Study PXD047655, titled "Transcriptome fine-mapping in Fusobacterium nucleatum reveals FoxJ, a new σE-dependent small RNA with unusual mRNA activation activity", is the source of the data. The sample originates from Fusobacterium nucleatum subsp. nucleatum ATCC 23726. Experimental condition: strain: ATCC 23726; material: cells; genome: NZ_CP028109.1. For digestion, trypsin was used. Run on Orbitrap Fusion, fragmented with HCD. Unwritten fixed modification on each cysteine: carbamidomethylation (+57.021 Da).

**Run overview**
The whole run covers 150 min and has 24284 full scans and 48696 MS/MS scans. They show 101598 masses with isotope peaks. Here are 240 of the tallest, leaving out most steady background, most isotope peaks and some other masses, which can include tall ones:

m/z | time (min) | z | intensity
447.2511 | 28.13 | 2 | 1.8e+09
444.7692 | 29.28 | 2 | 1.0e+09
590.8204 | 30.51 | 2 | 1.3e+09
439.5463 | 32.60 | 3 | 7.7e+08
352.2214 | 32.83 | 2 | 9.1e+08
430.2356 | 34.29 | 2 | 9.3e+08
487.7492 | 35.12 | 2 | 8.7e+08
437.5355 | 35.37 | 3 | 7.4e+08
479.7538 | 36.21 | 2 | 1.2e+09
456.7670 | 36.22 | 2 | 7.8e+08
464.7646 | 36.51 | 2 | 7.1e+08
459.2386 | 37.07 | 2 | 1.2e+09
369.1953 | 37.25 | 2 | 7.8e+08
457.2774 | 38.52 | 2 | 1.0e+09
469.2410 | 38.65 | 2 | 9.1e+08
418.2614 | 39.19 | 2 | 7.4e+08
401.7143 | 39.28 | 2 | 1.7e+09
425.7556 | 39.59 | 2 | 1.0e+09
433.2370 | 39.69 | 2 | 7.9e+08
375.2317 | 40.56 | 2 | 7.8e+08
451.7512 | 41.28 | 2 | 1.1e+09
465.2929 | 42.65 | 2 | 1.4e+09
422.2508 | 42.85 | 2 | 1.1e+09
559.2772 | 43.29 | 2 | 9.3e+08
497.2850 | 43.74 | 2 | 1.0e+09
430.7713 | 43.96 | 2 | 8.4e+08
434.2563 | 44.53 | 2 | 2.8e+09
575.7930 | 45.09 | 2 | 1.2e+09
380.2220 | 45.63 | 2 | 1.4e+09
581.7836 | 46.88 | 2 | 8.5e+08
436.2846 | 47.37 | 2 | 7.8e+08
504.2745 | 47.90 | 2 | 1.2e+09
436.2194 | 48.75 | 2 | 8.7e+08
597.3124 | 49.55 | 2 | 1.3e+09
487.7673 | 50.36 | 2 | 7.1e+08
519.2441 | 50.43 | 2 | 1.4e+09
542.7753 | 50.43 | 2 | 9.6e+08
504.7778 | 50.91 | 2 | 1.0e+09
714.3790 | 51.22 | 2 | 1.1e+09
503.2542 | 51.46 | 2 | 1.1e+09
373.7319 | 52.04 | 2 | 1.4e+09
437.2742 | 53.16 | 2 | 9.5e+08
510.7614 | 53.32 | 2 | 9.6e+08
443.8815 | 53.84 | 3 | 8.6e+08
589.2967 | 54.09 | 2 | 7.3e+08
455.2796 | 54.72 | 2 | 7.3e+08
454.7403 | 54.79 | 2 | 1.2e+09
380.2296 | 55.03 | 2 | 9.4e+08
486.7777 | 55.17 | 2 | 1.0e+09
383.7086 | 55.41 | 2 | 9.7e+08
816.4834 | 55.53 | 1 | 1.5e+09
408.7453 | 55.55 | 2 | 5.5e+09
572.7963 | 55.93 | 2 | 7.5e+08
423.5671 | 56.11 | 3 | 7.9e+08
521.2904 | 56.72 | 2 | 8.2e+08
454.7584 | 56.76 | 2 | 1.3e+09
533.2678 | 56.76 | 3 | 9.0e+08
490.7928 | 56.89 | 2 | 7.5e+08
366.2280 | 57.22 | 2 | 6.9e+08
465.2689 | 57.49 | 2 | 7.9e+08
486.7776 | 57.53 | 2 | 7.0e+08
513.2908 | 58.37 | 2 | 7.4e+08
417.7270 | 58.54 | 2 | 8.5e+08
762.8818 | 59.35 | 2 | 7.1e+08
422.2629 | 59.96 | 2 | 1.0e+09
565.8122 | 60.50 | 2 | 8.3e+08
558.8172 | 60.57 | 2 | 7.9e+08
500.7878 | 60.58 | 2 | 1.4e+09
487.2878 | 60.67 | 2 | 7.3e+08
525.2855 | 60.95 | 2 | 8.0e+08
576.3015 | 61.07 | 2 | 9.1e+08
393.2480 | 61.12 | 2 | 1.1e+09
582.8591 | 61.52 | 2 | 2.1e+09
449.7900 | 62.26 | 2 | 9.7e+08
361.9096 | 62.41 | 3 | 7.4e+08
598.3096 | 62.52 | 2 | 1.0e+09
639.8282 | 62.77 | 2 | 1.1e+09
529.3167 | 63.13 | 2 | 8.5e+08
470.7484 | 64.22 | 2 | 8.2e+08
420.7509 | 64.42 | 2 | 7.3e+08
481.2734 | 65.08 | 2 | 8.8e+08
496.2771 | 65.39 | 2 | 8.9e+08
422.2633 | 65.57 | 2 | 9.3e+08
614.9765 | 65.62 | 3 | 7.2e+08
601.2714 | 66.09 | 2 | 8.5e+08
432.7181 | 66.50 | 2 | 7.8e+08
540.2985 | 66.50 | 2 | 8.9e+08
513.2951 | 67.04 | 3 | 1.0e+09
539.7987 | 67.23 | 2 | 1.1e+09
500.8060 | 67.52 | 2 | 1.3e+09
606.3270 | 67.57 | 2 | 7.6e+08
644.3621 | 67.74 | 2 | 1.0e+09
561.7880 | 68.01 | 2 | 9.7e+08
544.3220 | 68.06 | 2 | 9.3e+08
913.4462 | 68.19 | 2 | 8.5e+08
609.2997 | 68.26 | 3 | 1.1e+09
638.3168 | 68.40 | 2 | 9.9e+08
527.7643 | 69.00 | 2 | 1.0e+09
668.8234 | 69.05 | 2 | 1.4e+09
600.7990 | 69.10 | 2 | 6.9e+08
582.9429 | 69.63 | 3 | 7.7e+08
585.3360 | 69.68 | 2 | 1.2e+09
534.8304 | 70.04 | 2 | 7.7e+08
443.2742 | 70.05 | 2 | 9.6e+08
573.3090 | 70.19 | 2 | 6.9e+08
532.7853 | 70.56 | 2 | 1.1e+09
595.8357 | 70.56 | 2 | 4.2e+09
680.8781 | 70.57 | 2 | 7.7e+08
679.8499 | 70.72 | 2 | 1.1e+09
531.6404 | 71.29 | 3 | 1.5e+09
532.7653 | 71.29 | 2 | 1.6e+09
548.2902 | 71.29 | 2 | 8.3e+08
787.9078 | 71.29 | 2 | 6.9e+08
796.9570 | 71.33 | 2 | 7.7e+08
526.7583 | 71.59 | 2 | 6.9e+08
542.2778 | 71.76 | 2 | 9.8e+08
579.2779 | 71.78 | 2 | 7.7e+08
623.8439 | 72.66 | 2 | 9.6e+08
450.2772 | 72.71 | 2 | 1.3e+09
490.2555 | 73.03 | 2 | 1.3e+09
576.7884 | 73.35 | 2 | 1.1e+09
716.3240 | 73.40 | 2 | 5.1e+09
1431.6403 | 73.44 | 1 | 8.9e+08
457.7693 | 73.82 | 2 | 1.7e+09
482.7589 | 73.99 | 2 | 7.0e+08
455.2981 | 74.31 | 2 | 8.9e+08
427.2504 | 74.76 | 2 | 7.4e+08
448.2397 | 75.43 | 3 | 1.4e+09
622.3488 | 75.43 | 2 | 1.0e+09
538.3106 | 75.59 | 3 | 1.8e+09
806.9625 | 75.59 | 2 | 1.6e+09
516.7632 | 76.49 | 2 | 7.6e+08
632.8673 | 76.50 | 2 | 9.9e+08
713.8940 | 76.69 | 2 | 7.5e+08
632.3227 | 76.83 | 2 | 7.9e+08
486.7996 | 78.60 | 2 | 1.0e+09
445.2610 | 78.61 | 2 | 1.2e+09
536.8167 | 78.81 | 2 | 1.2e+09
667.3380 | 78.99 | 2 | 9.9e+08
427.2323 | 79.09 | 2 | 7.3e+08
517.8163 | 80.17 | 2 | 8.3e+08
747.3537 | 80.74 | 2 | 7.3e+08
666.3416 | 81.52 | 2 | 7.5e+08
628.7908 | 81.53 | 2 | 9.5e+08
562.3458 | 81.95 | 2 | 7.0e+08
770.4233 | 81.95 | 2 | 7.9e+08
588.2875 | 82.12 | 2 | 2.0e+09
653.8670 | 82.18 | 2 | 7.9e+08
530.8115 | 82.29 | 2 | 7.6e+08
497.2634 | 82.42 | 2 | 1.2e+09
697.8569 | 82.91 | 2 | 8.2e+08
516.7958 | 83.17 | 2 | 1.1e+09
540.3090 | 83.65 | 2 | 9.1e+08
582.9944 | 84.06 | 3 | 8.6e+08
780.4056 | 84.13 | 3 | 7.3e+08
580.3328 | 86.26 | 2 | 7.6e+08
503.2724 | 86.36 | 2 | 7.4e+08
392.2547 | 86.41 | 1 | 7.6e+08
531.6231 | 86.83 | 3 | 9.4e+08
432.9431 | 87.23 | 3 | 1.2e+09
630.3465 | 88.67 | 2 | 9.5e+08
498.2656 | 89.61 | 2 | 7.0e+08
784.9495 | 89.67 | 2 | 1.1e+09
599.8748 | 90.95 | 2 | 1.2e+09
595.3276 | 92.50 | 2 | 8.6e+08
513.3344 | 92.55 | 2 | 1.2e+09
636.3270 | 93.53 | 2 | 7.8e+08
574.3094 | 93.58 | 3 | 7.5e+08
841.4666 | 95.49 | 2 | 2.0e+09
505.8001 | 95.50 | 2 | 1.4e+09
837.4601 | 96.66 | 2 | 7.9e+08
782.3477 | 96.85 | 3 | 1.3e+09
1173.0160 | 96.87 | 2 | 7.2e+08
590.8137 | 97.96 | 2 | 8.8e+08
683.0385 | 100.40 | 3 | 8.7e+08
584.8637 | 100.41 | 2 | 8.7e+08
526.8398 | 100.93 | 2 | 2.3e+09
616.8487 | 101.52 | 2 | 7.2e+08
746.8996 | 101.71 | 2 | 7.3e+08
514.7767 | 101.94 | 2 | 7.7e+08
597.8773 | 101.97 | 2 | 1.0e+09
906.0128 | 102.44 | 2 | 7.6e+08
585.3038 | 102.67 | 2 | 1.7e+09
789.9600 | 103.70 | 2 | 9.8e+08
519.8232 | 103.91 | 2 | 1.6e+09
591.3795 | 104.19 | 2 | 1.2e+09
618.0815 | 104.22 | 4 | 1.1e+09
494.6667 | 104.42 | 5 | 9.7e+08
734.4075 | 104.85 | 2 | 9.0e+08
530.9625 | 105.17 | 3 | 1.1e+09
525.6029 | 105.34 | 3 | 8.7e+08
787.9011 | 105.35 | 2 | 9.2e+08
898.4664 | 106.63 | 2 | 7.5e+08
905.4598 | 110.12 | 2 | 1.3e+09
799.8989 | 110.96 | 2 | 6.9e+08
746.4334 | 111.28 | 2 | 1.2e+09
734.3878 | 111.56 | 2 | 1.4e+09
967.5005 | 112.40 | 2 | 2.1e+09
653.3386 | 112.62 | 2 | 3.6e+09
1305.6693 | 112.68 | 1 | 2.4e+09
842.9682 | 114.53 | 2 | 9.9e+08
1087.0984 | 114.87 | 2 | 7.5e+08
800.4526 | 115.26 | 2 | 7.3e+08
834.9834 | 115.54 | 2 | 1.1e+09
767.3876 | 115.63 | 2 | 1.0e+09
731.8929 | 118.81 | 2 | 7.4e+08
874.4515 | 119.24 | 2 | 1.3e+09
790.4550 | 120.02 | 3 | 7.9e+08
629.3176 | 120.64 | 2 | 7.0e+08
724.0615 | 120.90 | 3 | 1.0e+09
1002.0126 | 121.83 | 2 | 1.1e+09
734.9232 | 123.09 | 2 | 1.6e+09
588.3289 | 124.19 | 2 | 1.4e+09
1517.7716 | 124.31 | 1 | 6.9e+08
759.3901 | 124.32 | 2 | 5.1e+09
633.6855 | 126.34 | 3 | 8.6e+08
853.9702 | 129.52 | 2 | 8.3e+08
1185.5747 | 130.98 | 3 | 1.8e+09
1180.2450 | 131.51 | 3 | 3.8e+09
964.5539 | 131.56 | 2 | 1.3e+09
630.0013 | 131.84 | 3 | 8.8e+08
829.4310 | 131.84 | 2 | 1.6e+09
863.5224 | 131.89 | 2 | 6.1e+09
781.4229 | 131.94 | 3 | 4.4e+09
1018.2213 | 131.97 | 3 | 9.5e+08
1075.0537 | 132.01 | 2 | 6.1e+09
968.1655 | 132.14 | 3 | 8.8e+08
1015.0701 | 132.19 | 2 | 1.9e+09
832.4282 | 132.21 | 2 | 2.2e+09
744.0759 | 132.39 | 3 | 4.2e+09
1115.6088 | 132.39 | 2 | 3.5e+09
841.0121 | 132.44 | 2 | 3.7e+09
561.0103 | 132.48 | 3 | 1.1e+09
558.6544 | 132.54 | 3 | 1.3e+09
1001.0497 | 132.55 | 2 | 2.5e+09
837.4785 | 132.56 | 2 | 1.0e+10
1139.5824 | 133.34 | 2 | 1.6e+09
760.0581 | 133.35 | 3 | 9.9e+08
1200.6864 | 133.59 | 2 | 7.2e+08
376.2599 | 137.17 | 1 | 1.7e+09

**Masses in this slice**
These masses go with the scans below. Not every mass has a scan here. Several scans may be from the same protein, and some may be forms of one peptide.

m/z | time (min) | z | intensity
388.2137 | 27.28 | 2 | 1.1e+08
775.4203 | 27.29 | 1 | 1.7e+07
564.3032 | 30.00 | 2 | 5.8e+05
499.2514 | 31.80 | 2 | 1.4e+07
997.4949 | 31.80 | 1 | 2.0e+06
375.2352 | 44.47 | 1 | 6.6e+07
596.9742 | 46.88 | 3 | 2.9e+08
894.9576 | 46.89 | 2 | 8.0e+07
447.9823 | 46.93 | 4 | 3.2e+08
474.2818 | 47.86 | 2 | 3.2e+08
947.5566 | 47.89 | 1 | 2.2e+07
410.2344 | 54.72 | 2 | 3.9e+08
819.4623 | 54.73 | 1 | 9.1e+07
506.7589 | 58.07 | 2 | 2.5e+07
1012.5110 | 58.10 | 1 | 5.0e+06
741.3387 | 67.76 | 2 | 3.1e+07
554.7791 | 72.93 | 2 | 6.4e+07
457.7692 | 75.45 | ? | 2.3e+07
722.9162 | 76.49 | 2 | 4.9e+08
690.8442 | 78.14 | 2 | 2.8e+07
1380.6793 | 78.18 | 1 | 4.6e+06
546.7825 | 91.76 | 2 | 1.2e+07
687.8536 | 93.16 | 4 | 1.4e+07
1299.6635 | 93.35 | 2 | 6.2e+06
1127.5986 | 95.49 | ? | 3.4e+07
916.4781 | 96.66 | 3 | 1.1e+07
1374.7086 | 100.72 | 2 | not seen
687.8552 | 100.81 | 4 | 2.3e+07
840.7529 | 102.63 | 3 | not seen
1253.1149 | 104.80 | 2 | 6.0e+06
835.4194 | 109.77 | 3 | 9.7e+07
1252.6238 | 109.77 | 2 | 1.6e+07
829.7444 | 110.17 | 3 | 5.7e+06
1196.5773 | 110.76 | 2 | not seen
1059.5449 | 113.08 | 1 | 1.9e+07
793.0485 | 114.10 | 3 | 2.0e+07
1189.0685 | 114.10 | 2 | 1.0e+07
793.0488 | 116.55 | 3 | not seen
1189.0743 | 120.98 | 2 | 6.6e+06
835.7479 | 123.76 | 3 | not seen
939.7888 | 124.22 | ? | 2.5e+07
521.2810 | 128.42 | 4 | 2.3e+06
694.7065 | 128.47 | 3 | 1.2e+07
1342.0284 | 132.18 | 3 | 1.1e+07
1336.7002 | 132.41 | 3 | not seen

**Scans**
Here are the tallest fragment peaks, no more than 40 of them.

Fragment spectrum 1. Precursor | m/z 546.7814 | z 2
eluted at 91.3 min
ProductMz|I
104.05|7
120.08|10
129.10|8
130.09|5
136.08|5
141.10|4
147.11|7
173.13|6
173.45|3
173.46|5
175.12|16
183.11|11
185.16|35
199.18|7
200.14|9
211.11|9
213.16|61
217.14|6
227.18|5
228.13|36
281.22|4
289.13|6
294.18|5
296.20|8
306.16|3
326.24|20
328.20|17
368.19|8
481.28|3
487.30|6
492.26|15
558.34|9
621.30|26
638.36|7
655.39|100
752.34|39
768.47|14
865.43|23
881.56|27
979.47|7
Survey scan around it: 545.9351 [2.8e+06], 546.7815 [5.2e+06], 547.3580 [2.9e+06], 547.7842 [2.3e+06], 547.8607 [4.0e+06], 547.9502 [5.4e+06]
Plausible peptides:
1. LNIMESVMR | 0.99
From: Small ribosomal subunit protein bS6 (rpsF, Q8RIE3)
Peaks accounted for:
104.05,Imm-M
175.12,y1
200.14,a2
211.11,b2-NH3
228.13,b2
289.13,y2-NH3
306.16,y2
492.26,y4
621.30,y5
752.34,y6
865.43,y7
979.47,y8

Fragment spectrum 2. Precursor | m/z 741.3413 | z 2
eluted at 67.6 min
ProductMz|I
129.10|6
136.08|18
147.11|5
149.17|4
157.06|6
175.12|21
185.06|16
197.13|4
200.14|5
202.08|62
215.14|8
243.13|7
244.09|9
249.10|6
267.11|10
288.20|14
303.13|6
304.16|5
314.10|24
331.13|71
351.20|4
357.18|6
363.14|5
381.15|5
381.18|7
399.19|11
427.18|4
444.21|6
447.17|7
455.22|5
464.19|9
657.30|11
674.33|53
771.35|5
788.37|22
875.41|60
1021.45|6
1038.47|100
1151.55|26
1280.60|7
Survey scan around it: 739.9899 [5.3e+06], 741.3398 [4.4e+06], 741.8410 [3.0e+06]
Plausible peptides:
1. SNEIYSNPLCER | 0.99
From: Adenylosuccinate lyase (purB, D5RBX9)
Peaks accounted for:
136.08,Imm-Y
175.12,y1
185.06,b2-NH3
202.08,b2
215.14,internal EI-CO
243.13,internal EI
244.09,internal NE
303.13,a3
304.16,y2
314.10,b3-NH3
331.13,b3
357.18,internal NEI
427.18,b4-NH3
444.21,b4
447.17,y3-NH3
464.19,y3
657.30,y5-NH3
674.33,y5
771.35,y6-NH3
788.37,y6
875.41,y7
1021.45,y8-NH3
1038.47,y8
1151.55,y9
1280.60,y10

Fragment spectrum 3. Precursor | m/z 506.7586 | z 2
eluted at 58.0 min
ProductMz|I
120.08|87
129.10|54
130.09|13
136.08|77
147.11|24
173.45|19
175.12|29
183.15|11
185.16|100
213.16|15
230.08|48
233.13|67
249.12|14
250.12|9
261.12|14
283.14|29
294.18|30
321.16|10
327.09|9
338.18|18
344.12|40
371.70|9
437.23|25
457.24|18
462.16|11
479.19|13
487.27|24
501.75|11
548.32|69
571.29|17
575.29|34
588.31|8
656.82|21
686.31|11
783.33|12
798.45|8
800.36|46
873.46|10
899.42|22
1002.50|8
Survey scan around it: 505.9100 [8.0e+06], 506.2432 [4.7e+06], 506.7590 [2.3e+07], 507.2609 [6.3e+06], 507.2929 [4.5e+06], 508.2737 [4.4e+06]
Plausible peptides:
1. IVNDNYFK | 0.99
From: Adenylosuccinate lyase (purB, D5RBX9)
Peaks accounted for:
120.08,Imm-F
129.10,y1-H2O
130.09,y1-NH3
136.08,Imm-Y
147.11,y1
185.16,a2
213.16,b2
230.08,internal ND
294.18,y2
344.12,internal NDN
457.24,y3
571.29,y4
686.31,y5
783.33,y6-NH3
800.36,y6
899.42,y7

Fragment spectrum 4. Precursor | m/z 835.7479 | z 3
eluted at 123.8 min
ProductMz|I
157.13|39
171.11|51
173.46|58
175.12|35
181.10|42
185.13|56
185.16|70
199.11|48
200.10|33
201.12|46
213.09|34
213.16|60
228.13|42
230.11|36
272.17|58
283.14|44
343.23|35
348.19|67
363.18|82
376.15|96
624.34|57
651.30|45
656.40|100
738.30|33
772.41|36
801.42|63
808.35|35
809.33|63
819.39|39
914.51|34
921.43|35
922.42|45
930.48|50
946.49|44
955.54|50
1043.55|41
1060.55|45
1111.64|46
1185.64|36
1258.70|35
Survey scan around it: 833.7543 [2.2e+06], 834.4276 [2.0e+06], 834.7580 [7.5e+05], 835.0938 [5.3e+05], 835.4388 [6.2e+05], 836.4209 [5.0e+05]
Plausible peptides:
1. KGTPFAAQIAAEQAAQIAMEN(+0.98)GMR | 0.85
From: Small ribosomal subunit protein uS11 (rpsK, Q8RE42)
Peaks accounted for:
175.12,y1
363.18,y3
738.30,y6
801.42,b8
809.33,y7
914.51,b9
922.42,y8
1185.64,b12

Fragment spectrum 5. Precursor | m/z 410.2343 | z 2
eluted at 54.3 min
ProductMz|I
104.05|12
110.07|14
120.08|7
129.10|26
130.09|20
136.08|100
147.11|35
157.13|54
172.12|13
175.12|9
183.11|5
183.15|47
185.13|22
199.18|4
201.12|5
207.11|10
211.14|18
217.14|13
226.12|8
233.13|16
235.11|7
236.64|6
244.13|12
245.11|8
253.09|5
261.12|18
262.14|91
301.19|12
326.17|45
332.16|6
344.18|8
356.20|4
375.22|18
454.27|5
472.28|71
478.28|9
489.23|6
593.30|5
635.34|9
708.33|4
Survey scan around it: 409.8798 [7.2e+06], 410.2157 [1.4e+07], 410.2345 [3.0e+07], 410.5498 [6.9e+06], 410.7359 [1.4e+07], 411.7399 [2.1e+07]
Plausible peptides:
1. LAYPIDK | 0.99
From: Small ribosomal subunit protein bS6 (rpsF, Q8RIE3)
Peaks accounted for:
129.10,y1-H2O
130.09,y1-NH3
136.08,Imm-Y
147.11,y1
157.13,a2
183.15,internal PI-CO
185.13,b2
207.11,internal AY-CO
211.14,internal PI
233.13,internal YP-CO
235.11,internal AY
236.64,y4²⁺
244.13,y2-H2O
245.11,y2-NH3
261.12,internal YP
262.14,y2
326.17,internal PID
332.16,internal AYP
375.22,y3
454.27,y4-H2O
472.28,y4
489.23,internal YPID
635.34,y5

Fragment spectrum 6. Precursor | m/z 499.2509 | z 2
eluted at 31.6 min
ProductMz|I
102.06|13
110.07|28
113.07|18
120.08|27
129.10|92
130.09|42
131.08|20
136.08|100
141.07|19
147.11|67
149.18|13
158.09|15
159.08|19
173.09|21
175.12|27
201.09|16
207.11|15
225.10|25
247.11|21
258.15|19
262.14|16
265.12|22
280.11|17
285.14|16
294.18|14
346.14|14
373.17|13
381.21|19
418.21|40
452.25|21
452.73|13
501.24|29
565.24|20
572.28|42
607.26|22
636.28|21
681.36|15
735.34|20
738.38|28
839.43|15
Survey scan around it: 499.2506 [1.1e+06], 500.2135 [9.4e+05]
Plausible peptides:
1. GTTGTQASFK | 0.99
From: Adenylosuccinate lyase (purB, D5RBX9)
Peaks accounted for:
120.08,Imm-F
129.10,y1-H2O
130.09,y1-NH3
131.08,a2
141.07,b2-H2O
147.11,y1
159.08,b2
294.18,y2
381.21,y3
452.25,y4
681.36,y6
738.38,y7
839.43,y8

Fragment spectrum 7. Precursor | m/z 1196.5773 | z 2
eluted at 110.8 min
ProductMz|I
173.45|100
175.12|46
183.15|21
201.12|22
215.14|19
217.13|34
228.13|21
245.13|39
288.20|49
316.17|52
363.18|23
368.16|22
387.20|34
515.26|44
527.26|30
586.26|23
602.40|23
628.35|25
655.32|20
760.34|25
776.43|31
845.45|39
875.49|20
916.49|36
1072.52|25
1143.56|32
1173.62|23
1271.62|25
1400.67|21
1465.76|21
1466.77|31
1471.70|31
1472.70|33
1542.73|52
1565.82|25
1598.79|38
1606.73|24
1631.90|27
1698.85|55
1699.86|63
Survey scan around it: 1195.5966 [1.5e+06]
Plausible peptides:
1. GTPFAAQIAAEQAAQIAM(+15.99)ENGMR | 0.60
2. EDEVTKCPSCGVLFHKSEIR isolated at M+1 | 0.10
The fragments do not clearly separate these candidates.
From: Small ribosomal subunit protein uS11 (rpsK, Q8RE42), if the peptide is right
Peaks accounted for under the best match:
175.12,y1
228.13,a3
363.18,y3
527.26,b6-H2O
655.32,b7-H2O
760.34,y7-CH4SO
1072.52,y10-CH4SO
1143.56,y11-CH4SO
1271.62,y12-CH4SO
1400.67,y13-CH4SO
1471.70,y14-CH4SO
1472.70,y14-CH4SO+i
1542.73,y15-CH4SO
1606.73,y15

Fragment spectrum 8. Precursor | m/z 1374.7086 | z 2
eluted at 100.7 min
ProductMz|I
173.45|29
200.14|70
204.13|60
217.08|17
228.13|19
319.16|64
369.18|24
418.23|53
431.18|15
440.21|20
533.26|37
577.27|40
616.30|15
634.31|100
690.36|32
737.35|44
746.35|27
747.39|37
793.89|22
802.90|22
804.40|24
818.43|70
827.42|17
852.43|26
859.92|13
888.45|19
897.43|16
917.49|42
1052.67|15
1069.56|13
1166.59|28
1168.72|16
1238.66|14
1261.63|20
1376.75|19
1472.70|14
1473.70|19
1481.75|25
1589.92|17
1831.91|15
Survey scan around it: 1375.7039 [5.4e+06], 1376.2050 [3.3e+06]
Plausible peptides:
1. NIPN(+0.98)GVAHIHSTFNNTIVAITDVDGK | 0.95
From: Small ribosomal subunit protein uS11 (rpsK, Q8RE42)
Peaks accounted for:
200.14,a2
204.13,y2
217.08,internal TD
228.13,b2
319.16,y3
369.18,internal PN(+0.98)GV
418.23,y4
431.18,internal TDVD
440.21,b4
533.26,y5
577.27,internal PN(+0.98)GVAH
616.30,y6-H2O
634.31,y6
747.39,y7
804.40,b8
818.43,y8
859.92,b16²⁺
917.49,b9
1831.91,b17

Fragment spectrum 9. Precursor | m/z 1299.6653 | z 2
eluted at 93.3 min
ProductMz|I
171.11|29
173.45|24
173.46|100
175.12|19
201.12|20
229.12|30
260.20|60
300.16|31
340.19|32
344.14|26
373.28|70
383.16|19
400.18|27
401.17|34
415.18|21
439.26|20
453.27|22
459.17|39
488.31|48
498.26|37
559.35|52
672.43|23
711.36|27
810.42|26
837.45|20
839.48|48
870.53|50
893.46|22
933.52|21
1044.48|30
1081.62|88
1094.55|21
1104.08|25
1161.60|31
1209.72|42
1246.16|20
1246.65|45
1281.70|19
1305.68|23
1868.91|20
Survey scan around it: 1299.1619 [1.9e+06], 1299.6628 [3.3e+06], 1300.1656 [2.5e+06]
Plausible peptides: unknown

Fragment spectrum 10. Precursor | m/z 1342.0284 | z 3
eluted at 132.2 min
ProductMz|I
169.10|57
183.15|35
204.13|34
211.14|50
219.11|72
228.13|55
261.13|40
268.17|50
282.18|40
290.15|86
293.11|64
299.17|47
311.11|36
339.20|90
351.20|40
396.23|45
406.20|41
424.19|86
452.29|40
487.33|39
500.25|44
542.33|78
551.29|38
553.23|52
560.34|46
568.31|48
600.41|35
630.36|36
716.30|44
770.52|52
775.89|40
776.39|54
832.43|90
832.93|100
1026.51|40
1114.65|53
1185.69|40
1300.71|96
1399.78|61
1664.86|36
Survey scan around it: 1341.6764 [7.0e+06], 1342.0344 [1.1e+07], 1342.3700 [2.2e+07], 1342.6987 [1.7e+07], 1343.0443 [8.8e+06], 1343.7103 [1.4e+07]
Plausible peptides:
1. YEIM(+15.99)YIINPTVLEEGREELVNQVNALLTSN(+0.98)GATIAK isolated at M+1 | 0.40
2. YEIM(+15.99)YIINPTVLEEGREELVN(+0.98)QVNALLTSNGATIAK isolated at M+1 | 0.05
3. YEIM(+15.99)YIINPTVLEEGREELVNQVN(+0.98)ALLTSNGATIAK isolated at M+1 | 0.05
From: Small ribosomal subunit protein bS6 (rpsF, Q8RIE3), if the peptide is right
Peaks accounted for under the best match:
293.11,b2
406.20,b3
542.33,y6-H2O
553.23,b4
560.34,y6
716.30,b5

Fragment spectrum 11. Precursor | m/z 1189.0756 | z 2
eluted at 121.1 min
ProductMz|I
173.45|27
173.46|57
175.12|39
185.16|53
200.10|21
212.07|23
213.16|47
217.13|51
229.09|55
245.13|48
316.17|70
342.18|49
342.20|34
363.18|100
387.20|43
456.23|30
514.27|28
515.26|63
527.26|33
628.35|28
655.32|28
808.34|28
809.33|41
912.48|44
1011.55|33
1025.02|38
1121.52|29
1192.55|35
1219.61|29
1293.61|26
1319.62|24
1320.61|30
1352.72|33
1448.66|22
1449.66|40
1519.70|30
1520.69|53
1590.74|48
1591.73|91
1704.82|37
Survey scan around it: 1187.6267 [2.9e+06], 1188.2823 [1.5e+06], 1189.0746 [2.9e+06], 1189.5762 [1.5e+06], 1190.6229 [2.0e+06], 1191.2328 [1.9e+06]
Against scan 4, the neutral mass is about 128.09 Da lighter. The peaks in common include that scan's y1, y3 and y7.
Plausible peptides:
1. GTPFAAQIAAEQAAQIAMEN(+0.98)GMR | 0.90
From: Small ribosomal subunit protein uS11 (rpsK, Q8RE42)
Peaks accounted for:
175.12,y1
316.17,internal PFA
363.18,y3
387.20,internal PFAA
456.23,b5-H2O
515.26,internal PFAAQ
527.26,b6-H2O
628.35,internal PFAAQI
655.32,b7-H2O
809.33,y7
1121.52,y10
1192.55,y11
1320.61,y12
1449.66,y13
1520.69,y14
1591.73,y15
1704.82,y16

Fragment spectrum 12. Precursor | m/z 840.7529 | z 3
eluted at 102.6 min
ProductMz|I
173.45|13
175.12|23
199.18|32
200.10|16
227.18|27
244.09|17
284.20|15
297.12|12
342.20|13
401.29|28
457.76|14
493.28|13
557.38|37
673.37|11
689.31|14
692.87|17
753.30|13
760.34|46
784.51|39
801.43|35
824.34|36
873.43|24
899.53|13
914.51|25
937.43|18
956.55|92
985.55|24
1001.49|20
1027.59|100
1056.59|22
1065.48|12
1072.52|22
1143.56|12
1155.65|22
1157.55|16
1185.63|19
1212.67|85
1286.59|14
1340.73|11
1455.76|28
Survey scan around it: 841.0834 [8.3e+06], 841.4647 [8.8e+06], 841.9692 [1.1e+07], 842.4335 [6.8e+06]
Against scan 4, this peptide measures about 15.01 Da heavier. Recurring here: that scan's b8, b9, b12 and y1. Shifted by that mass: that scan's y6 to 753.30, y7 to 824.34, y8 to 937.43.
Plausible peptides:
1. KGTPFAAQIAAEQAAQIAM(+15.99)ENGMR | 0.75
2. KGTPFAAQIAAEQAAQIAMENGM(+15.99)R | 0.25
Too few site-determining ions to place the modification firmly.
From: Small ribosomal subunit protein uS11 (rpsK, Q8RE42)
Peaks accounted for under the best match:
175.12,y1
457.76,b9²⁺
493.28,b10²⁺
673.37,b7
689.31,y6-CH4SO
692.87,b14²⁺
753.30,y6
760.34,y7-CH4SO
801.43,b8
824.34,y7
873.43,y8-CH4SO
914.51,b9
937.43,y8
985.55,b10
1001.49,y9-CH4SO
1056.59,b11
1065.48,y9
1072.52,y10-CH4SO
1143.56,y11-CH4SO
1185.63,b12
1455.76,b15
Probably co-isolated: LLDQGQAGDNIGVLLR/2 at m/z 841.46, with b2 227.18, b3 342.20, y3 401.29, y5 557.38, y7 784.51, y8 899.53, y9 956.55, y10 1027.59, y11 1155.65, y12 1212.67, y13 1340.73

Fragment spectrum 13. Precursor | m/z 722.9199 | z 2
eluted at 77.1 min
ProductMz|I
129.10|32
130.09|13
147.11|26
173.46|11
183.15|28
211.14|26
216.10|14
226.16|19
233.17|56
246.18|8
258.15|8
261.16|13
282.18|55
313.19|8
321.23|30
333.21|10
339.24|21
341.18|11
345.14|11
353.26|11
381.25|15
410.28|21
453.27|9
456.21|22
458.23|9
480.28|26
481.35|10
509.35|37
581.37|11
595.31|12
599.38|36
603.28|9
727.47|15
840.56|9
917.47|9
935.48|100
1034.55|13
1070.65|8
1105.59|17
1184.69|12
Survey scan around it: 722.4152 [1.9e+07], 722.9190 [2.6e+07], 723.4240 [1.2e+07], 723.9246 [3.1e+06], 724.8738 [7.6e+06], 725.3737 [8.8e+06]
Plausible peptides:
1. FINTEIKPILEK | 0.90
From: Adenylosuccinate lyase (purB, D5RBX9)
Peaks accounted for:
129.10,y1-H2O
130.09,y1-NH3
147.11,y1
233.17,a2
258.15,y2-H2O
261.16,b2
345.14,internal NTE
453.27,internal PILE
458.23,internal INTE
581.37,y5-H2O
599.38,y5
727.47,y6
840.56,y7
1070.65,y9
1184.69,y10
Probably co-isolated: KPIAVPSGVDFSVK/2 at m/z 722.42, with b2 226.16, y2 246.18, y3 333.21, b3 339.24, b4 410.28, y4 480.28, b5 509.35, y5 595.31, y9 935.48, y10 1034.55, y11 1105.59

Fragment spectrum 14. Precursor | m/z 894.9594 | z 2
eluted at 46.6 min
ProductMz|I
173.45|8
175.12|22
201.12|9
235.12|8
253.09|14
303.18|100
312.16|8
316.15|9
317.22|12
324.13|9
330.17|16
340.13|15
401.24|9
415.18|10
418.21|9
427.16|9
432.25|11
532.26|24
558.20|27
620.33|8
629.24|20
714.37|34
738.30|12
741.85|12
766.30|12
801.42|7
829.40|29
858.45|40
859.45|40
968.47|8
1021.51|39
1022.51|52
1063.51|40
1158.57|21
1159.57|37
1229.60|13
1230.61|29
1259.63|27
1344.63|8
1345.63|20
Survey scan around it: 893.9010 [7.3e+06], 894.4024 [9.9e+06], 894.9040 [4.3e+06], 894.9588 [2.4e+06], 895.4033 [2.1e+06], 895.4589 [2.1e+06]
Plausible peptides:
1. ITDVTPVPHN(+0.98)GCRPPK | 0.90
From: Small ribosomal subunit protein uS11 (rpsK, Q8RE42)
Peaks accounted for:
312.16,b3-H2O
316.15,internal TDV
330.17,b3
532.26,y9²⁺
714.37,y6
829.40,y7
1063.51,y9
1259.63,y11

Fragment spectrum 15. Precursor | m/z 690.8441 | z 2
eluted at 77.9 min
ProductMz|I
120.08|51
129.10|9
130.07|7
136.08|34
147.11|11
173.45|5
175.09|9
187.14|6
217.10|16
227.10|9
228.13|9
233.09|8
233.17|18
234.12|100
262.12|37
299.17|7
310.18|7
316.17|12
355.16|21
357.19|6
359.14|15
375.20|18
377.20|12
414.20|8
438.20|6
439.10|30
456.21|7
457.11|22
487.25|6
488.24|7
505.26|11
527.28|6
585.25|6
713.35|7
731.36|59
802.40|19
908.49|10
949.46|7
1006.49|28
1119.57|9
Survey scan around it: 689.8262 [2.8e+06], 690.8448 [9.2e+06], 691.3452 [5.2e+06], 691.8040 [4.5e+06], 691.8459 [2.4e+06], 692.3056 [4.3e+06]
Plausible peptides:
1. NFIGFAPEQTEK | 0.99
From: Adenylosuccinate lyase (purB, D5RBX9)
Peaks accounted for:
120.08,Imm-F
129.10,y1-H2O
147.11,y1
227.10,internal PE
234.12,a2
262.12,b2
316.17,internal FAP
355.16,internal PEQ
357.19,b3-H2O
375.20,b3
377.20,y3
456.21,internal PEQT
487.25,y4-H2O
488.24,y4-NH3
505.26,y4
585.25,internal PEQTE
713.35,y6-H2O
731.36,y6
802.40,y7
949.46,y8
1006.49,y9
1119.57,y10

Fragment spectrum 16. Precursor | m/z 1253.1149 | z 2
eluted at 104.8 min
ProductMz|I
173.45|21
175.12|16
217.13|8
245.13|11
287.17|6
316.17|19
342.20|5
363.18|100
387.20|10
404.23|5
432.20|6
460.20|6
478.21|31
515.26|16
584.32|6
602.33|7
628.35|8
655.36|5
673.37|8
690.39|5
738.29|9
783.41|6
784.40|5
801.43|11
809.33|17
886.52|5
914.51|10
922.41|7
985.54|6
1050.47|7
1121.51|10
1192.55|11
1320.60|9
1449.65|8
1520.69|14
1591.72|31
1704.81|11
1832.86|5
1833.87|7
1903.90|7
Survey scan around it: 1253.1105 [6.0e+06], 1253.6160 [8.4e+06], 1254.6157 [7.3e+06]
The same neutral mass as scan 4, at another charge, but 19 min earlier. Shared peaks include that scan's b8, b9, y1, y3, y6, y7 and y8.
Plausible peptides:
1. KGTPFAAQIAAEQAAQIAMEN(+0.98)GMR | 0.99
From: Small ribosomal subunit protein uS11 (rpsK, Q8RE42)
Peaks accounted for:
175.12,y1
217.13,internal PF-CO
245.13,internal PF
287.17,b3
316.17,internal PFA
363.18,y3
387.20,internal PFAA
460.20,y4-H2O
478.21,y4
515.26,internal PFAAQ
584.32,b6-H2O
602.33,b6
628.35,internal PFAAQI
655.36,b7-H2O
673.37,b7
738.29,y6
783.41,b8-H2O
784.40,b8-NH3
801.43,b8
809.33,y7
886.52,a9
914.51,b9
922.41,y8
985.54,b10
1050.47,y9
1121.51,y10
1192.55,y11
1320.60,y12
1449.65,y13
1520.69,y14
1591.72,y15
1704.81,y16
1832.86,y17
1833.87,y17+i
1903.90,y18

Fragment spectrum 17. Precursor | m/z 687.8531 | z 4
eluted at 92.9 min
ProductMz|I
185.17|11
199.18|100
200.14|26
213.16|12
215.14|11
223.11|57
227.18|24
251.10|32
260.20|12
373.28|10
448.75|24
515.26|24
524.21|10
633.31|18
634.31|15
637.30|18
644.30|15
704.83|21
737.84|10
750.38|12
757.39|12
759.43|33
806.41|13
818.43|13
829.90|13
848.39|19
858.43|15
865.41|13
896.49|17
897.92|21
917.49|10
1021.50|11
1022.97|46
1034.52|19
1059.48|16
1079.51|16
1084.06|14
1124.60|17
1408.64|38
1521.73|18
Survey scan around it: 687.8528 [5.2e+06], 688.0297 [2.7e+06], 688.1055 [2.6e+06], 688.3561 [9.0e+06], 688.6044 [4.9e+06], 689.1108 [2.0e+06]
Plausible peptides:
1. NIPN(+0.98)GVAHIHSTFNNTIVAITDVDGK | 0.30
2. NIPNGVAHIHSTFNN(+0.98)TIVAITDVDGK | 0.05
3. N(+0.98)IPNGVAHIHSTFNNTIVAITDVDGK | 0.05
4. NIPNGVAHIHSTFN(+0.98)NTIVAITDVDGK | 0.05
Too few site-determining ions to place the modification firmly.
From: Small ribosomal subunit protein uS11 (rpsK, Q8RE42), if the peptide is right
Peaks accounted for under the best match:
200.14,a2
634.31,y6
818.43,y8
917.49,b9

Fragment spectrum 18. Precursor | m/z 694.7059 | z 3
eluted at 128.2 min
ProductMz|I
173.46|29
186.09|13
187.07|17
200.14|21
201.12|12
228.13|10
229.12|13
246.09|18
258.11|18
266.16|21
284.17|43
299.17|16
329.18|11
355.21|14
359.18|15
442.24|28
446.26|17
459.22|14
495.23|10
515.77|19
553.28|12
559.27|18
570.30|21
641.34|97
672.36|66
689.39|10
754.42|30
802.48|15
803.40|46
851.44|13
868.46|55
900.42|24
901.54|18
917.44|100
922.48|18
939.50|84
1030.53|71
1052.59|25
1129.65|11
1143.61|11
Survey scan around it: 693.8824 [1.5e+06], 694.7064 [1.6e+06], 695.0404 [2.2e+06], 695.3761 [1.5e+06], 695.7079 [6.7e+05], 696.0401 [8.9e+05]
Plausible peptides:
1. KVDSEIMNLLANIAQSAHK | 0.99
From: Adenylosuccinate lyase (purB, D5RBX9)
Peaks accounted for:
186.09,internal AN
200.14,internal NL-CO
228.13,internal NL
246.09,internal MN
266.16,y2-H2O
284.17,y2
299.17,internal LAN
355.21,y3
359.18,internal IMN
442.24,y4
459.22,b8²⁺
515.77,b9²⁺
553.28,y5-NH3
559.27,b5
570.30,y5
641.34,y6
672.36,b6
754.42,y7
803.40,b7
851.44,y8-NH3
868.46,y8
900.42,b8-NH3
917.44,b8
922.48,y9-NH3
939.50,y9
1030.53,b9
1052.59,y10
1143.61,b10

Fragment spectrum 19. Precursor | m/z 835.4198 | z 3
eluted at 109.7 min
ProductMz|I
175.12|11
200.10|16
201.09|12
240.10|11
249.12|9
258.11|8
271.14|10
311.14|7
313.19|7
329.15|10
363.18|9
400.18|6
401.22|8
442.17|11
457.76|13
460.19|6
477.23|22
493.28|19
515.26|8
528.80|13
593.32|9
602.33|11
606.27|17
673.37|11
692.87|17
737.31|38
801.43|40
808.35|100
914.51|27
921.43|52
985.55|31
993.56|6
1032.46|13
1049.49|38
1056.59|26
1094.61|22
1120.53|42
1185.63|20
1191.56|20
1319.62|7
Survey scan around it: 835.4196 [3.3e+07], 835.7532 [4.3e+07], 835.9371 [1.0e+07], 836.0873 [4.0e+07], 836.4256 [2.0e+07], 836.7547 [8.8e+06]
Relative to scan 16, the neutral mass is about 0.98 Da lighter. The peaks in common include scan 16's b6, b7, b8, b9, b10, y1 and y3. Shifted by that mass: that scan's y4 to 477.23, y6 to 737.31, y7 to 808.35, y8 to 921.43, y9 to 1049.49.
Plausible peptides:
1. KGTPFAAQIAAEQAAQIAMENGMR | 0.99
From: Small ribosomal subunit protein uS11 (rpsK, Q8RE42)
Peaks accounted for:
175.12,y1
200.10,internal AQ
201.09,internal AE
240.10,internal EQ-H2O
258.11,internal EQ
271.14,internal AAQ
311.14,internal AEQ-H2O
313.19,internal AQI
329.15,internal AEQ
363.18,y3
400.18,internal AAEQ
401.22,b8²⁺
457.76,b9²⁺
477.23,y4
493.28,b10²⁺
515.26,internal PFAAQ
528.80,b11²⁺
593.32,b12²⁺
602.33,b6
606.27,y5
673.37,b7
692.87,b14²⁺
737.31,y6
801.43,b8
808.35,y7
914.51,b9
921.43,y8
985.55,b10
1032.46,y9-NH3
1049.49,y9
1056.59,b11
1120.53,y10
1185.63,b12
1191.56,y11
1319.62,y12

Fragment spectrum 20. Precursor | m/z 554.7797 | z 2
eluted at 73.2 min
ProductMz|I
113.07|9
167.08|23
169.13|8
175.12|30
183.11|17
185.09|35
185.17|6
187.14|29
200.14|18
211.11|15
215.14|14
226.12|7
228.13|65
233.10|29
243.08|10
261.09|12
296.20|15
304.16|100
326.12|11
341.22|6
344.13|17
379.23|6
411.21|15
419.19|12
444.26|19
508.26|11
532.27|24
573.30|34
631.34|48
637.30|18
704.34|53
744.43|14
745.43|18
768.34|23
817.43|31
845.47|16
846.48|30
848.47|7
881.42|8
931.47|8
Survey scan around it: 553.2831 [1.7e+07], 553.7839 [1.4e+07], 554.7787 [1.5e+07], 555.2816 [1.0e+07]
Compared with scan 1, this peptide measures about 16.00 Da heavier. The peaks in common include scan 1's b2 and y1. Shifted by that mass: that scan's y4 to 508.26, y5 to 637.30, y6 to 768.34, y7 to 881.42.
Plausible peptides:
1. LNIMESVM(+15.99)R | 0.99
From: Small ribosomal subunit protein bS6 (rpsF, Q8RIE3)
Peaks accounted for:
175.12,y1
200.14,a2
211.11,b2-NH3
228.13,b2
341.22,b3
444.26,y4-CH4SO
508.26,y4
573.30,y5-CH4SO
637.30,y5
704.34,y6-CH4SO
768.34,y6
817.43,y7-CH4SO
881.42,y7
931.47,y8-CH4SO
Probably co-isolated: EMTIVLDER/2 at m/z 553.28, with b2 261.09, y2 304.16, y3 419.19, y4 532.27, y5 631.34, y6 744.43, y7 845.47

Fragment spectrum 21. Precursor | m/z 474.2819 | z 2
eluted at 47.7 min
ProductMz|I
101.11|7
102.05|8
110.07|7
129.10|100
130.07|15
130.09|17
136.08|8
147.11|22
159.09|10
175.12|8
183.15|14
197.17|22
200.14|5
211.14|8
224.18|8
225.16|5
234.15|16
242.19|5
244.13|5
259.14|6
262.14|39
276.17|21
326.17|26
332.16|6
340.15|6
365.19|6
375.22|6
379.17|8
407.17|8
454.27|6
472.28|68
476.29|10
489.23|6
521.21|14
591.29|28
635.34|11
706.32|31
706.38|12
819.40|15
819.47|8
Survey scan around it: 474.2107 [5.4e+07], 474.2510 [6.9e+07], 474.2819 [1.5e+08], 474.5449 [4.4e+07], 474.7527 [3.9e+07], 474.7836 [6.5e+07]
Against scan 5, this peptide measures about 128.10 Da heavier. Shared peaks include that scan's y1, y2, y3, y4 and y5.
Plausible peptides:
1. KLAYPIDK | 0.99
From: Small ribosomal subunit protein bS6 (rpsF, Q8RIE3)
Peaks accounted for:
101.11,a1
129.10,y1-H2O
130.09,y1-NH3
136.08,Imm-Y
147.11,y1
224.18,b2-H2O
225.16,b2-NH3
242.19,b2
244.13,y2-H2O
262.14,y2
326.17,internal PID
332.16,internal AYP
375.22,y3
454.27,y4-H2O
472.28,y4
476.29,b4
489.23,internal YPID
635.34,y5
706.38,y6
819.47,y7

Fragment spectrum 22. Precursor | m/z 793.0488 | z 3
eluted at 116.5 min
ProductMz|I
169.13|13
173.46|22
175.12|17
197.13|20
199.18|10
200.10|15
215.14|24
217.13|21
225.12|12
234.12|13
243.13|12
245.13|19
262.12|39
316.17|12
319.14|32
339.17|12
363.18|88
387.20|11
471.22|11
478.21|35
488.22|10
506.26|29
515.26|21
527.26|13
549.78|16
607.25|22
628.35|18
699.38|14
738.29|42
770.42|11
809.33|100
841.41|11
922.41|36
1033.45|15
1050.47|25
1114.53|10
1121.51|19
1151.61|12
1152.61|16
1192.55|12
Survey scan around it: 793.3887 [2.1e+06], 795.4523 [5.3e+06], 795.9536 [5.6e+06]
The same neutral mass as scan 11, at another charge, but 5 min earlier. Shared peaks include scan 11's y1, y3, y7, y10 and y11.
Plausible peptides:
1. GTPFAAQIAAEQAAQIAMEN(+0.98)GMR | 0.90
From: Small ribosomal subunit protein uS11 (rpsK, Q8RE42)
Peaks accounted for:
175.12,y1
200.10,internal AQ
217.13,internal PF-CO
245.13,internal PF
316.17,internal PFA
363.18,y3
387.20,internal PFAA
478.21,y4
515.26,internal PFAAQ
527.26,b6-H2O
607.25,y5
628.35,internal PFAAQI
738.29,y6
809.33,y7
922.41,y8
1033.45,y9-NH3
1050.47,y9
1121.51,y10
1192.55,y11

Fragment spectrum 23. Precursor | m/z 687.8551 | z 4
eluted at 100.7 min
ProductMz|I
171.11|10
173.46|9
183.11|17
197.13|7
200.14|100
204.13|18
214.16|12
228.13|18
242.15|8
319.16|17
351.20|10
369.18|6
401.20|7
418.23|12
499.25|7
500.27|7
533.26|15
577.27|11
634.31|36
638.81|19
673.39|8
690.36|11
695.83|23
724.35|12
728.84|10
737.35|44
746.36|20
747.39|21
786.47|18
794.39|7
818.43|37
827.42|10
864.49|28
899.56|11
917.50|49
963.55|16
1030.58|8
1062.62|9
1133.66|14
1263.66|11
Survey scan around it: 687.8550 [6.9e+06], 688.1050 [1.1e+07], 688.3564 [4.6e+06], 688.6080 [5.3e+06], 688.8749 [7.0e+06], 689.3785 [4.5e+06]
Same neutral mass as scan 8, at another charge and at about the same time. Recurring here: scan 8's b2, y2, y3, y4, y5, y6, y7 and y8.
Plausible peptides:
1. NIPN(+0.98)GVAHIHSTFNNTIVAITDVDGK | 0.55
2. NIPNGVAHIHSTFN(+0.98)NTIVAITDVDGK | 0.10
3. NIPNGVAHIHSTFNN(+0.98)TIVAITDVDGK | 0.10
Too few site-determining ions to place the modification firmly.
From: Small ribosomal subunit protein uS11 (rpsK, Q8RE42), if the peptide is right
Peaks accounted for under the best match:
171.11,internal VA
200.14,a2
204.13,y2
228.13,b2
319.16,y3
369.18,internal PN(+0.98)GV
401.20,y4-NH3
418.23,y4
533.26,y5
577.27,internal PN(+0.98)GVAH
634.31,y6
747.39,y7
818.43,y8
1030.58,y10

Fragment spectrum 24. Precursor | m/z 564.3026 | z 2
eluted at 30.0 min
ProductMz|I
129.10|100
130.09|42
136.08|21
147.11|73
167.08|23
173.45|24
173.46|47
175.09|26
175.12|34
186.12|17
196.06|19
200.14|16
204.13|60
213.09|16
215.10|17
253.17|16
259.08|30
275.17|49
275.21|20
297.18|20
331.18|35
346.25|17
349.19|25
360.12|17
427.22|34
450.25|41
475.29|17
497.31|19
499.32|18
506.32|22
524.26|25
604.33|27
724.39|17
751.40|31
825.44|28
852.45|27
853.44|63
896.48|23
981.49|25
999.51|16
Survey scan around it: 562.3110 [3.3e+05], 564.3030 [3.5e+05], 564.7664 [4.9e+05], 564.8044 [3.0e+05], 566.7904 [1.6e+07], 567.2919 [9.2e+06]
Plausible peptides:
1. IRVHSMEAGK | 0.99
From: Adenylosuccinate lyase (purB, D5RBX9)
Peaks accounted for:
129.10,y1-H2O
130.09,y1-NH3
147.11,y1
186.12,y2-H2O
204.13,y2
253.17,b2-NH3
275.17,y3
297.18,b5²⁺
427.22,b7²⁺
506.32,b4
724.39,b6
825.44,a7
853.44,b7
981.49,b9

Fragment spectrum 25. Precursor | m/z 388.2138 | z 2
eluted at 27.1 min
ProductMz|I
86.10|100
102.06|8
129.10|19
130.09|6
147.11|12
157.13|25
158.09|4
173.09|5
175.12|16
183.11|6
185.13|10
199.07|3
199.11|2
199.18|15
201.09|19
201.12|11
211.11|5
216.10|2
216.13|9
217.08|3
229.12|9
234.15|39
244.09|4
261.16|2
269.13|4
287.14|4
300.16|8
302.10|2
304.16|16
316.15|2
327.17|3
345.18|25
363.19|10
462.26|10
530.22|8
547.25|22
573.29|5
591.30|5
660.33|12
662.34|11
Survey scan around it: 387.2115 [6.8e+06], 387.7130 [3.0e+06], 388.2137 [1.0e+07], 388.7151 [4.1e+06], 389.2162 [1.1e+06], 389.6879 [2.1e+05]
Plausible peptides:
1. LAEVESK | 0.99
From: Small ribosomal subunit protein bS6 (rpsF, Q8RIE3)
Peaks accounted for:
86.10,Imm-L/I
102.06,Imm-E
129.10,y1-H2O
130.09,y1-NH3
147.11,y1
157.13,a2
173.09,internal AE-CO
185.13,b2
199.07,internal ES-H2O
201.09,internal AE
201.12,internal EV-CO
211.11,internal EV-H2O
216.13,y2-H2O
217.08,internal ES
229.12,internal EV
234.15,y2
300.16,internal AEV
316.15,internal VES
345.18,y3-H2O
363.19,y3
462.26,y4
573.29,y5-H2O
591.30,y5
662.34,y6

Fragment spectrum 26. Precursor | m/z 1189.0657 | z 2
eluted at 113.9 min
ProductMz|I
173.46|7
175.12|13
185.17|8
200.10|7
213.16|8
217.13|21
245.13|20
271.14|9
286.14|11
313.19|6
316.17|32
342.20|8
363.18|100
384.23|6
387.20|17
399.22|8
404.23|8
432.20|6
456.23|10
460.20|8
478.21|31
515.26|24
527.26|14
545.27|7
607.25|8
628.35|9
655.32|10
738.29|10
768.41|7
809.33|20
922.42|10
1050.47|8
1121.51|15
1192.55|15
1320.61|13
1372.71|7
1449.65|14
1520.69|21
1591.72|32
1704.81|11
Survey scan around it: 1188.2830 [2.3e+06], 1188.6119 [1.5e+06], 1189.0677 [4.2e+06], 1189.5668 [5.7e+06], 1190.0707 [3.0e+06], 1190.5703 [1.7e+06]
Same neutral mass as scan 22, in a different charge state, but 3 min earlier. Recurring here: that scan's y4, y5, y6, y7, y8, y9, y10 and y11.
Plausible peptides:
1. GTPFAAQIAAEQAAQIAMEN(+0.98)GMR | 0.99
From: Small ribosomal subunit protein uS11 (rpsK, Q8RE42)
Peaks accounted for:
175.12,y1
200.10,internal AQ
217.13,internal PF-CO
245.13,internal PF
271.14,internal AAQ
313.19,internal AQI
316.17,internal PFA
363.18,y3
384.23,internal AAQI
387.20,internal PFAA
456.23,b5-H2O
460.20,y4-H2O
478.21,y4
515.26,internal PFAAQ
527.26,b6-H2O
545.27,b6
607.25,y5
628.35,internal PFAAQI
655.32,b7-H2O
738.29,y6
768.41,b8-H2O
809.33,y7
922.42,y8
1050.47,y9
1121.51,y10
1192.55,y11
1320.61,y12
1449.65,y13
1520.69,y14
1591.72,y15
1704.81,y16

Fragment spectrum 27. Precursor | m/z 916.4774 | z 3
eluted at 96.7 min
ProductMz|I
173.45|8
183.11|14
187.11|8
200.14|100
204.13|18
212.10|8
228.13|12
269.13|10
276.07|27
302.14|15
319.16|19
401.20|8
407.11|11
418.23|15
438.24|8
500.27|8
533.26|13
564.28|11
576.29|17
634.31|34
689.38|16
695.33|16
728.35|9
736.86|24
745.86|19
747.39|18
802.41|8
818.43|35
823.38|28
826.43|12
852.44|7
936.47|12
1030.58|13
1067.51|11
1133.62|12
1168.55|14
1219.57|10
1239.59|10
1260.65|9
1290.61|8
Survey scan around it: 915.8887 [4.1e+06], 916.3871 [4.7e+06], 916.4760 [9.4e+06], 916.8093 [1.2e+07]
Compared with scan 8, the neutral mass is about 0.99 Da lighter. Recurring here: that scan's b2, y2, y3, y4, y5, y6, y7 and y8.
Plausible peptides:
1. NIPNGVAHIHSTFNNTIVAITDVDGK | 0.90
From: Small ribosomal subunit protein uS11 (rpsK, Q8RE42)
Peaks accounted for:
187.11,y2-NH3
200.14,a2
204.13,y2
212.10,internal PN
228.13,b2
269.13,internal PNG
302.14,y3-NH3
319.16,y3
401.20,y4-NH3
418.23,y4
533.26,y5
576.29,internal PNGVAH
634.31,y6
747.39,y7
818.43,y8
1030.58,y10
1260.65,y24²⁺
Probably co-isolated: CDMGGAATMIGAMCSVAK/2 at m/z 915.89, with b2 276.07, b3 407.11, y5 564.28, y8 823.38, y9 936.47, y10 1067.51, y11 1168.55, y12 1239.59

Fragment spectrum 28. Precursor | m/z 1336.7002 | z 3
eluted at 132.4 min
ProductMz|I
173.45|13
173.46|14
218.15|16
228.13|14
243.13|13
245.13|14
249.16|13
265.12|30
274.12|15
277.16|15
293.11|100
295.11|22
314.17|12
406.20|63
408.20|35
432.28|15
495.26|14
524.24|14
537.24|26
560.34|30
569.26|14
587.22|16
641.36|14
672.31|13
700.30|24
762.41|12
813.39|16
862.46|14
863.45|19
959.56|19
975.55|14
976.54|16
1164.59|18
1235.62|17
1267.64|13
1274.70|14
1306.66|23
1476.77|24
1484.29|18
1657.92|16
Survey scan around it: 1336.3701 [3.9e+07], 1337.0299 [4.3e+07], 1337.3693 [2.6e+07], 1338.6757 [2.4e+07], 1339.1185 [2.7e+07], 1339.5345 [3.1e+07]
Plausible peptides:
1. YEIMYIINPTVLEEGREELVNQVNALLTSN(+0.98)GATIAK isolated at M+1 | 0.90
From: Small ribosomal subunit protein bS6 (rpsF, Q8RIE3)
Peaks accounted for:
218.15,y2
228.13,internal IN
243.13,internal EI
245.13,internal IM
249.16,internal YI-CO
265.12,a2
277.16,internal YI
293.11,b2
295.11,internal MY
406.20,b3
408.20,internal IMY
432.28,y4
537.24,b4
560.34,y6
672.31,a5
700.30,b5
762.41,y8
813.39,b6
863.45,y9
976.54,y10
1274.70,y13
1484.29,y28²⁺

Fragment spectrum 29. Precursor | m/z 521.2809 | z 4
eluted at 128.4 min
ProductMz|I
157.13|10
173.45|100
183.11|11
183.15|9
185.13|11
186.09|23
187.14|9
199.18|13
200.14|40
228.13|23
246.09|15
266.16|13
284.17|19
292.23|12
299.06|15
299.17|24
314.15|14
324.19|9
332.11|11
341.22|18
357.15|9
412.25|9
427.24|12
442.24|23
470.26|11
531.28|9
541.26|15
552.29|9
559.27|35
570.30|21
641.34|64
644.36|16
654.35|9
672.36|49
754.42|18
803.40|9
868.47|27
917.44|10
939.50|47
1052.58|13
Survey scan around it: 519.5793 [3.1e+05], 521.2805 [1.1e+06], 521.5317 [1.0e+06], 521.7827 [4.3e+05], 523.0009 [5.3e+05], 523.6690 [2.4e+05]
The same neutral mass as scan 18, at another charge and at about the same time. The peaks in common include scan 18's y2, y4, y5, y6, y7, y8, y9 and y10.
Plausible peptides:
1. KVDSEIMNLLANIAQSAHK | 0.99
From: Adenylosuccinate lyase (purB, D5RBX9)
Peaks accounted for:
157.13,internal LA-CO
185.13,internal LA
186.09,internal AN
200.14,internal NL-CO
228.13,internal NL
246.09,internal MN
266.16,y2-H2O
284.17,y2
299.17,internal LAN
332.11,internal DSE
341.22,internal NLL
412.25,internal NLLA
427.24,y12³⁺
442.24,y4
470.26,y9²⁺
531.28,a5
541.26,b5-H2O
552.29,y5-H2O
559.27,b5
570.30,y5
641.34,y6
644.36,a6
654.35,b6-H2O
672.36,b6
754.42,y7
803.40,b7
868.47,y8
917.44,b8
939.50,y9
1052.58,y10

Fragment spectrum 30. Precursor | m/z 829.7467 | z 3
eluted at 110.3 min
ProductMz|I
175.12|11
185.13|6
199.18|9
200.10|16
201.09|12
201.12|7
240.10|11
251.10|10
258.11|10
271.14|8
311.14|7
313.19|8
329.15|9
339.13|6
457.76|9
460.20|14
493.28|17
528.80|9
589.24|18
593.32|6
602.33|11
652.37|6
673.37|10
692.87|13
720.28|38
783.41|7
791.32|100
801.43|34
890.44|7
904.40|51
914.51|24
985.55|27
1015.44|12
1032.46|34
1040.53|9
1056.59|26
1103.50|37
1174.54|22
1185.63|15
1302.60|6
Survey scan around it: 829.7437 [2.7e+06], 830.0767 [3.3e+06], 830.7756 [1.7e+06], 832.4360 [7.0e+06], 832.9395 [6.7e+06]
Against scan 19, the neutral mass is about 17.02 Da lighter. The peaks in common include that scan's b10, b10²⁺, b11, b11²⁺, b12, b12²⁺, b14²⁺ and y1. Shifted by that mass: that scan's y4 to 460.20, y5 to 589.24, y6 to 720.28, y7 to 791.32, y8 to 904.40.
Plausible peptides:
1. KGTPFAAQIAAEQAAQIAMEN(-17.03)GMR | 0.70
From: Small ribosomal subunit protein uS11 (rpsK, Q8RE42), if the peptide is right
Peaks accounted for:
175.12,y1
185.13,internal IA
200.10,internal AQ
201.09,internal AE
240.10,internal EQ-H2O
258.11,internal EQ
271.14,internal AAQ
311.14,internal AEQ-H2O
313.19,internal AQI
329.15,internal AEQ
457.76,b9²⁺
460.20,y4
493.28,b10²⁺
528.80,b11²⁺
589.24,y5
593.32,b12²⁺
602.33,b6
673.37,b7
692.87,b14²⁺
720.28,y6
783.41,b8-H2O
791.32,y7
801.43,b8
904.40,y8
914.51,b9
985.55,b10
1015.44,y9-NH3
1032.46,y9
1056.59,b11
1103.50,y10
1174.54,y11
1185.63,b12
1302.60,y12

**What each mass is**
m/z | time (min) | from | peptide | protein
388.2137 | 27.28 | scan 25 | LAEVESK | rpsF
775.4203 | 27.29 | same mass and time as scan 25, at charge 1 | LAEVESK | rpsF
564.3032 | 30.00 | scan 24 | IRVHSMEAGK | purB
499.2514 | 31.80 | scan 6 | GTTGTQASFK | purB
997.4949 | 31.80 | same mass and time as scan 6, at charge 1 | GTTGTQASFK | purB
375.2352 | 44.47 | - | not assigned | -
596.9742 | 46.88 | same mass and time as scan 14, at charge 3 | ITDVTPVPHN(+0.98)GCRPPK | rpsK
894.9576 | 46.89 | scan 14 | ITDVTPVPHN(+0.98)GCRPPK | rpsK
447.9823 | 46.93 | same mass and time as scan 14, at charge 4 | ITDVTPVPHN(+0.98)GCRPPK | rpsK
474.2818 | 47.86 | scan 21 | KLAYPIDK | rpsF
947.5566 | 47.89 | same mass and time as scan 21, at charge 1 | KLAYPIDK | rpsF
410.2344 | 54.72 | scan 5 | LAYPIDK | rpsF
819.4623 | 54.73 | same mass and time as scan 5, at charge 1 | LAYPIDK | rpsF
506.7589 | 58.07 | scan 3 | IVNDNYFK | purB
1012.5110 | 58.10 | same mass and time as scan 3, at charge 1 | IVNDNYFK | purB
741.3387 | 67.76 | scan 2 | SNEIYSNPLCER | purB
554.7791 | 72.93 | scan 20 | LNIMESVM(+15.99)R | rpsF
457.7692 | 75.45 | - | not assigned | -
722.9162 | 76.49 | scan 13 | FINTEIKPILEK | purB
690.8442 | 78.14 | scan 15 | NFIGFAPEQTEK | purB
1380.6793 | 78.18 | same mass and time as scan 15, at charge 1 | NFIGFAPEQTEK | purB
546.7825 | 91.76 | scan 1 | LNIMESVMR | rpsF
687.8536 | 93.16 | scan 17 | NIPN(+0.98)GVAHIHSTFNNTIVAITDVDGK (only a guess) | rpsK, if the peptide is right
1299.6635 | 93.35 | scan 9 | not assigned | -
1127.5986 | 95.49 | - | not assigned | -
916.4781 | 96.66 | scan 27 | NIPNGVAHIHSTFNNTIVAITDVDGK | rpsK
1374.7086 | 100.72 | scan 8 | NIPN(+0.98)GVAHIHSTFNNTIVAITDVDGK | rpsK
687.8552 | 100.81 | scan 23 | NIPN(+0.98)GVAHIHSTFNNTIVAITDVDGK (uncertain) | rpsK, if the peptide is right
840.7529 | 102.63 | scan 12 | KGTPFAAQIAAEQAAQIAM(+15.99)ENGMR (site uncertain) | rpsK
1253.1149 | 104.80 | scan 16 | KGTPFAAQIAAEQAAQIAMEN(+0.98)GMR | rpsK
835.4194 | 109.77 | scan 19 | KGTPFAAQIAAEQAAQIAMENGMR | rpsK
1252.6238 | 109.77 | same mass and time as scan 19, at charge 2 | KGTPFAAQIAAEQAAQIAMENGMR | rpsK
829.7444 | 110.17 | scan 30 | KGTPFAAQIAAEQAAQIAMEN(-17.03)GMR (uncertain) | rpsK, if the peptide is right
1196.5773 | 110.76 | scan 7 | GTPFAAQIAAEQAAQIAM(+15.99)ENGMR (uncertain) | rpsK, if the peptide is right
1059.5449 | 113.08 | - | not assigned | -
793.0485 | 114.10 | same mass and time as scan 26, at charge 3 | GTPFAAQIAAEQAAQIAMEN(+0.98)GMR | rpsK
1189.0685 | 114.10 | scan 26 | GTPFAAQIAAEQAAQIAMEN(+0.98)GMR | rpsK
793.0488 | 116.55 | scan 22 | GTPFAAQIAAEQAAQIAMEN(+0.98)GMR | rpsK
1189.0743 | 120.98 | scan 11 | GTPFAAQIAAEQAAQIAMEN(+0.98)GMR | rpsK
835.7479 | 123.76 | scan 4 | KGTPFAAQIAAEQAAQIAMEN(+0.98)GMR | rpsK
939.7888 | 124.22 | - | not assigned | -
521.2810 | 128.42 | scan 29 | KVDSEIMNLLANIAQSAHK | purB
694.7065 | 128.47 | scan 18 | KVDSEIMNLLANIAQSAHK | purB
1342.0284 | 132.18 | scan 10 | YEIM(+15.99)YIINPTVLEEGREELVNQVNALLTSN(+0.98)GATIAK isolated at M+1 (only a guess) | rpsF, if the peptide is right
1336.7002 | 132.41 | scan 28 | YEIMYIINPTVLEEGREELVNQVNALLTSN(+0.98)GATIAK isolated at M+1 | rpsF

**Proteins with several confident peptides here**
- Scans 1, 5, 20, 21, 25 and 28: 5 peptides of Small ribosomal subunit protein bS6 (rpsF, Q8RIE3). These scans cover residues 4-39, 47-54 and 72-87 of its 94 residues. Scan 10 may belong here too.
- Scans 2, 3, 6, 13, 15, 18, 24 and 29: 7 peptides of Adenylosuccinate lyase (purB, D5RBX9). These scans cover residues 2-13, 193-202, 239-257, 396-405, 420-427 and 441-464 of its 477 residues.
- Scans 4, 8, 11, 12, 14, 16, 19, 22, 26 and 27: 4 peptides of Small ribosomal subunit protein uS11 (rpsK, Q8RE42). These scans cover residues 15-40, 57-80 and 110-125 of its 129 residues. Scans 7, 17, 23 and 30 may belong here too.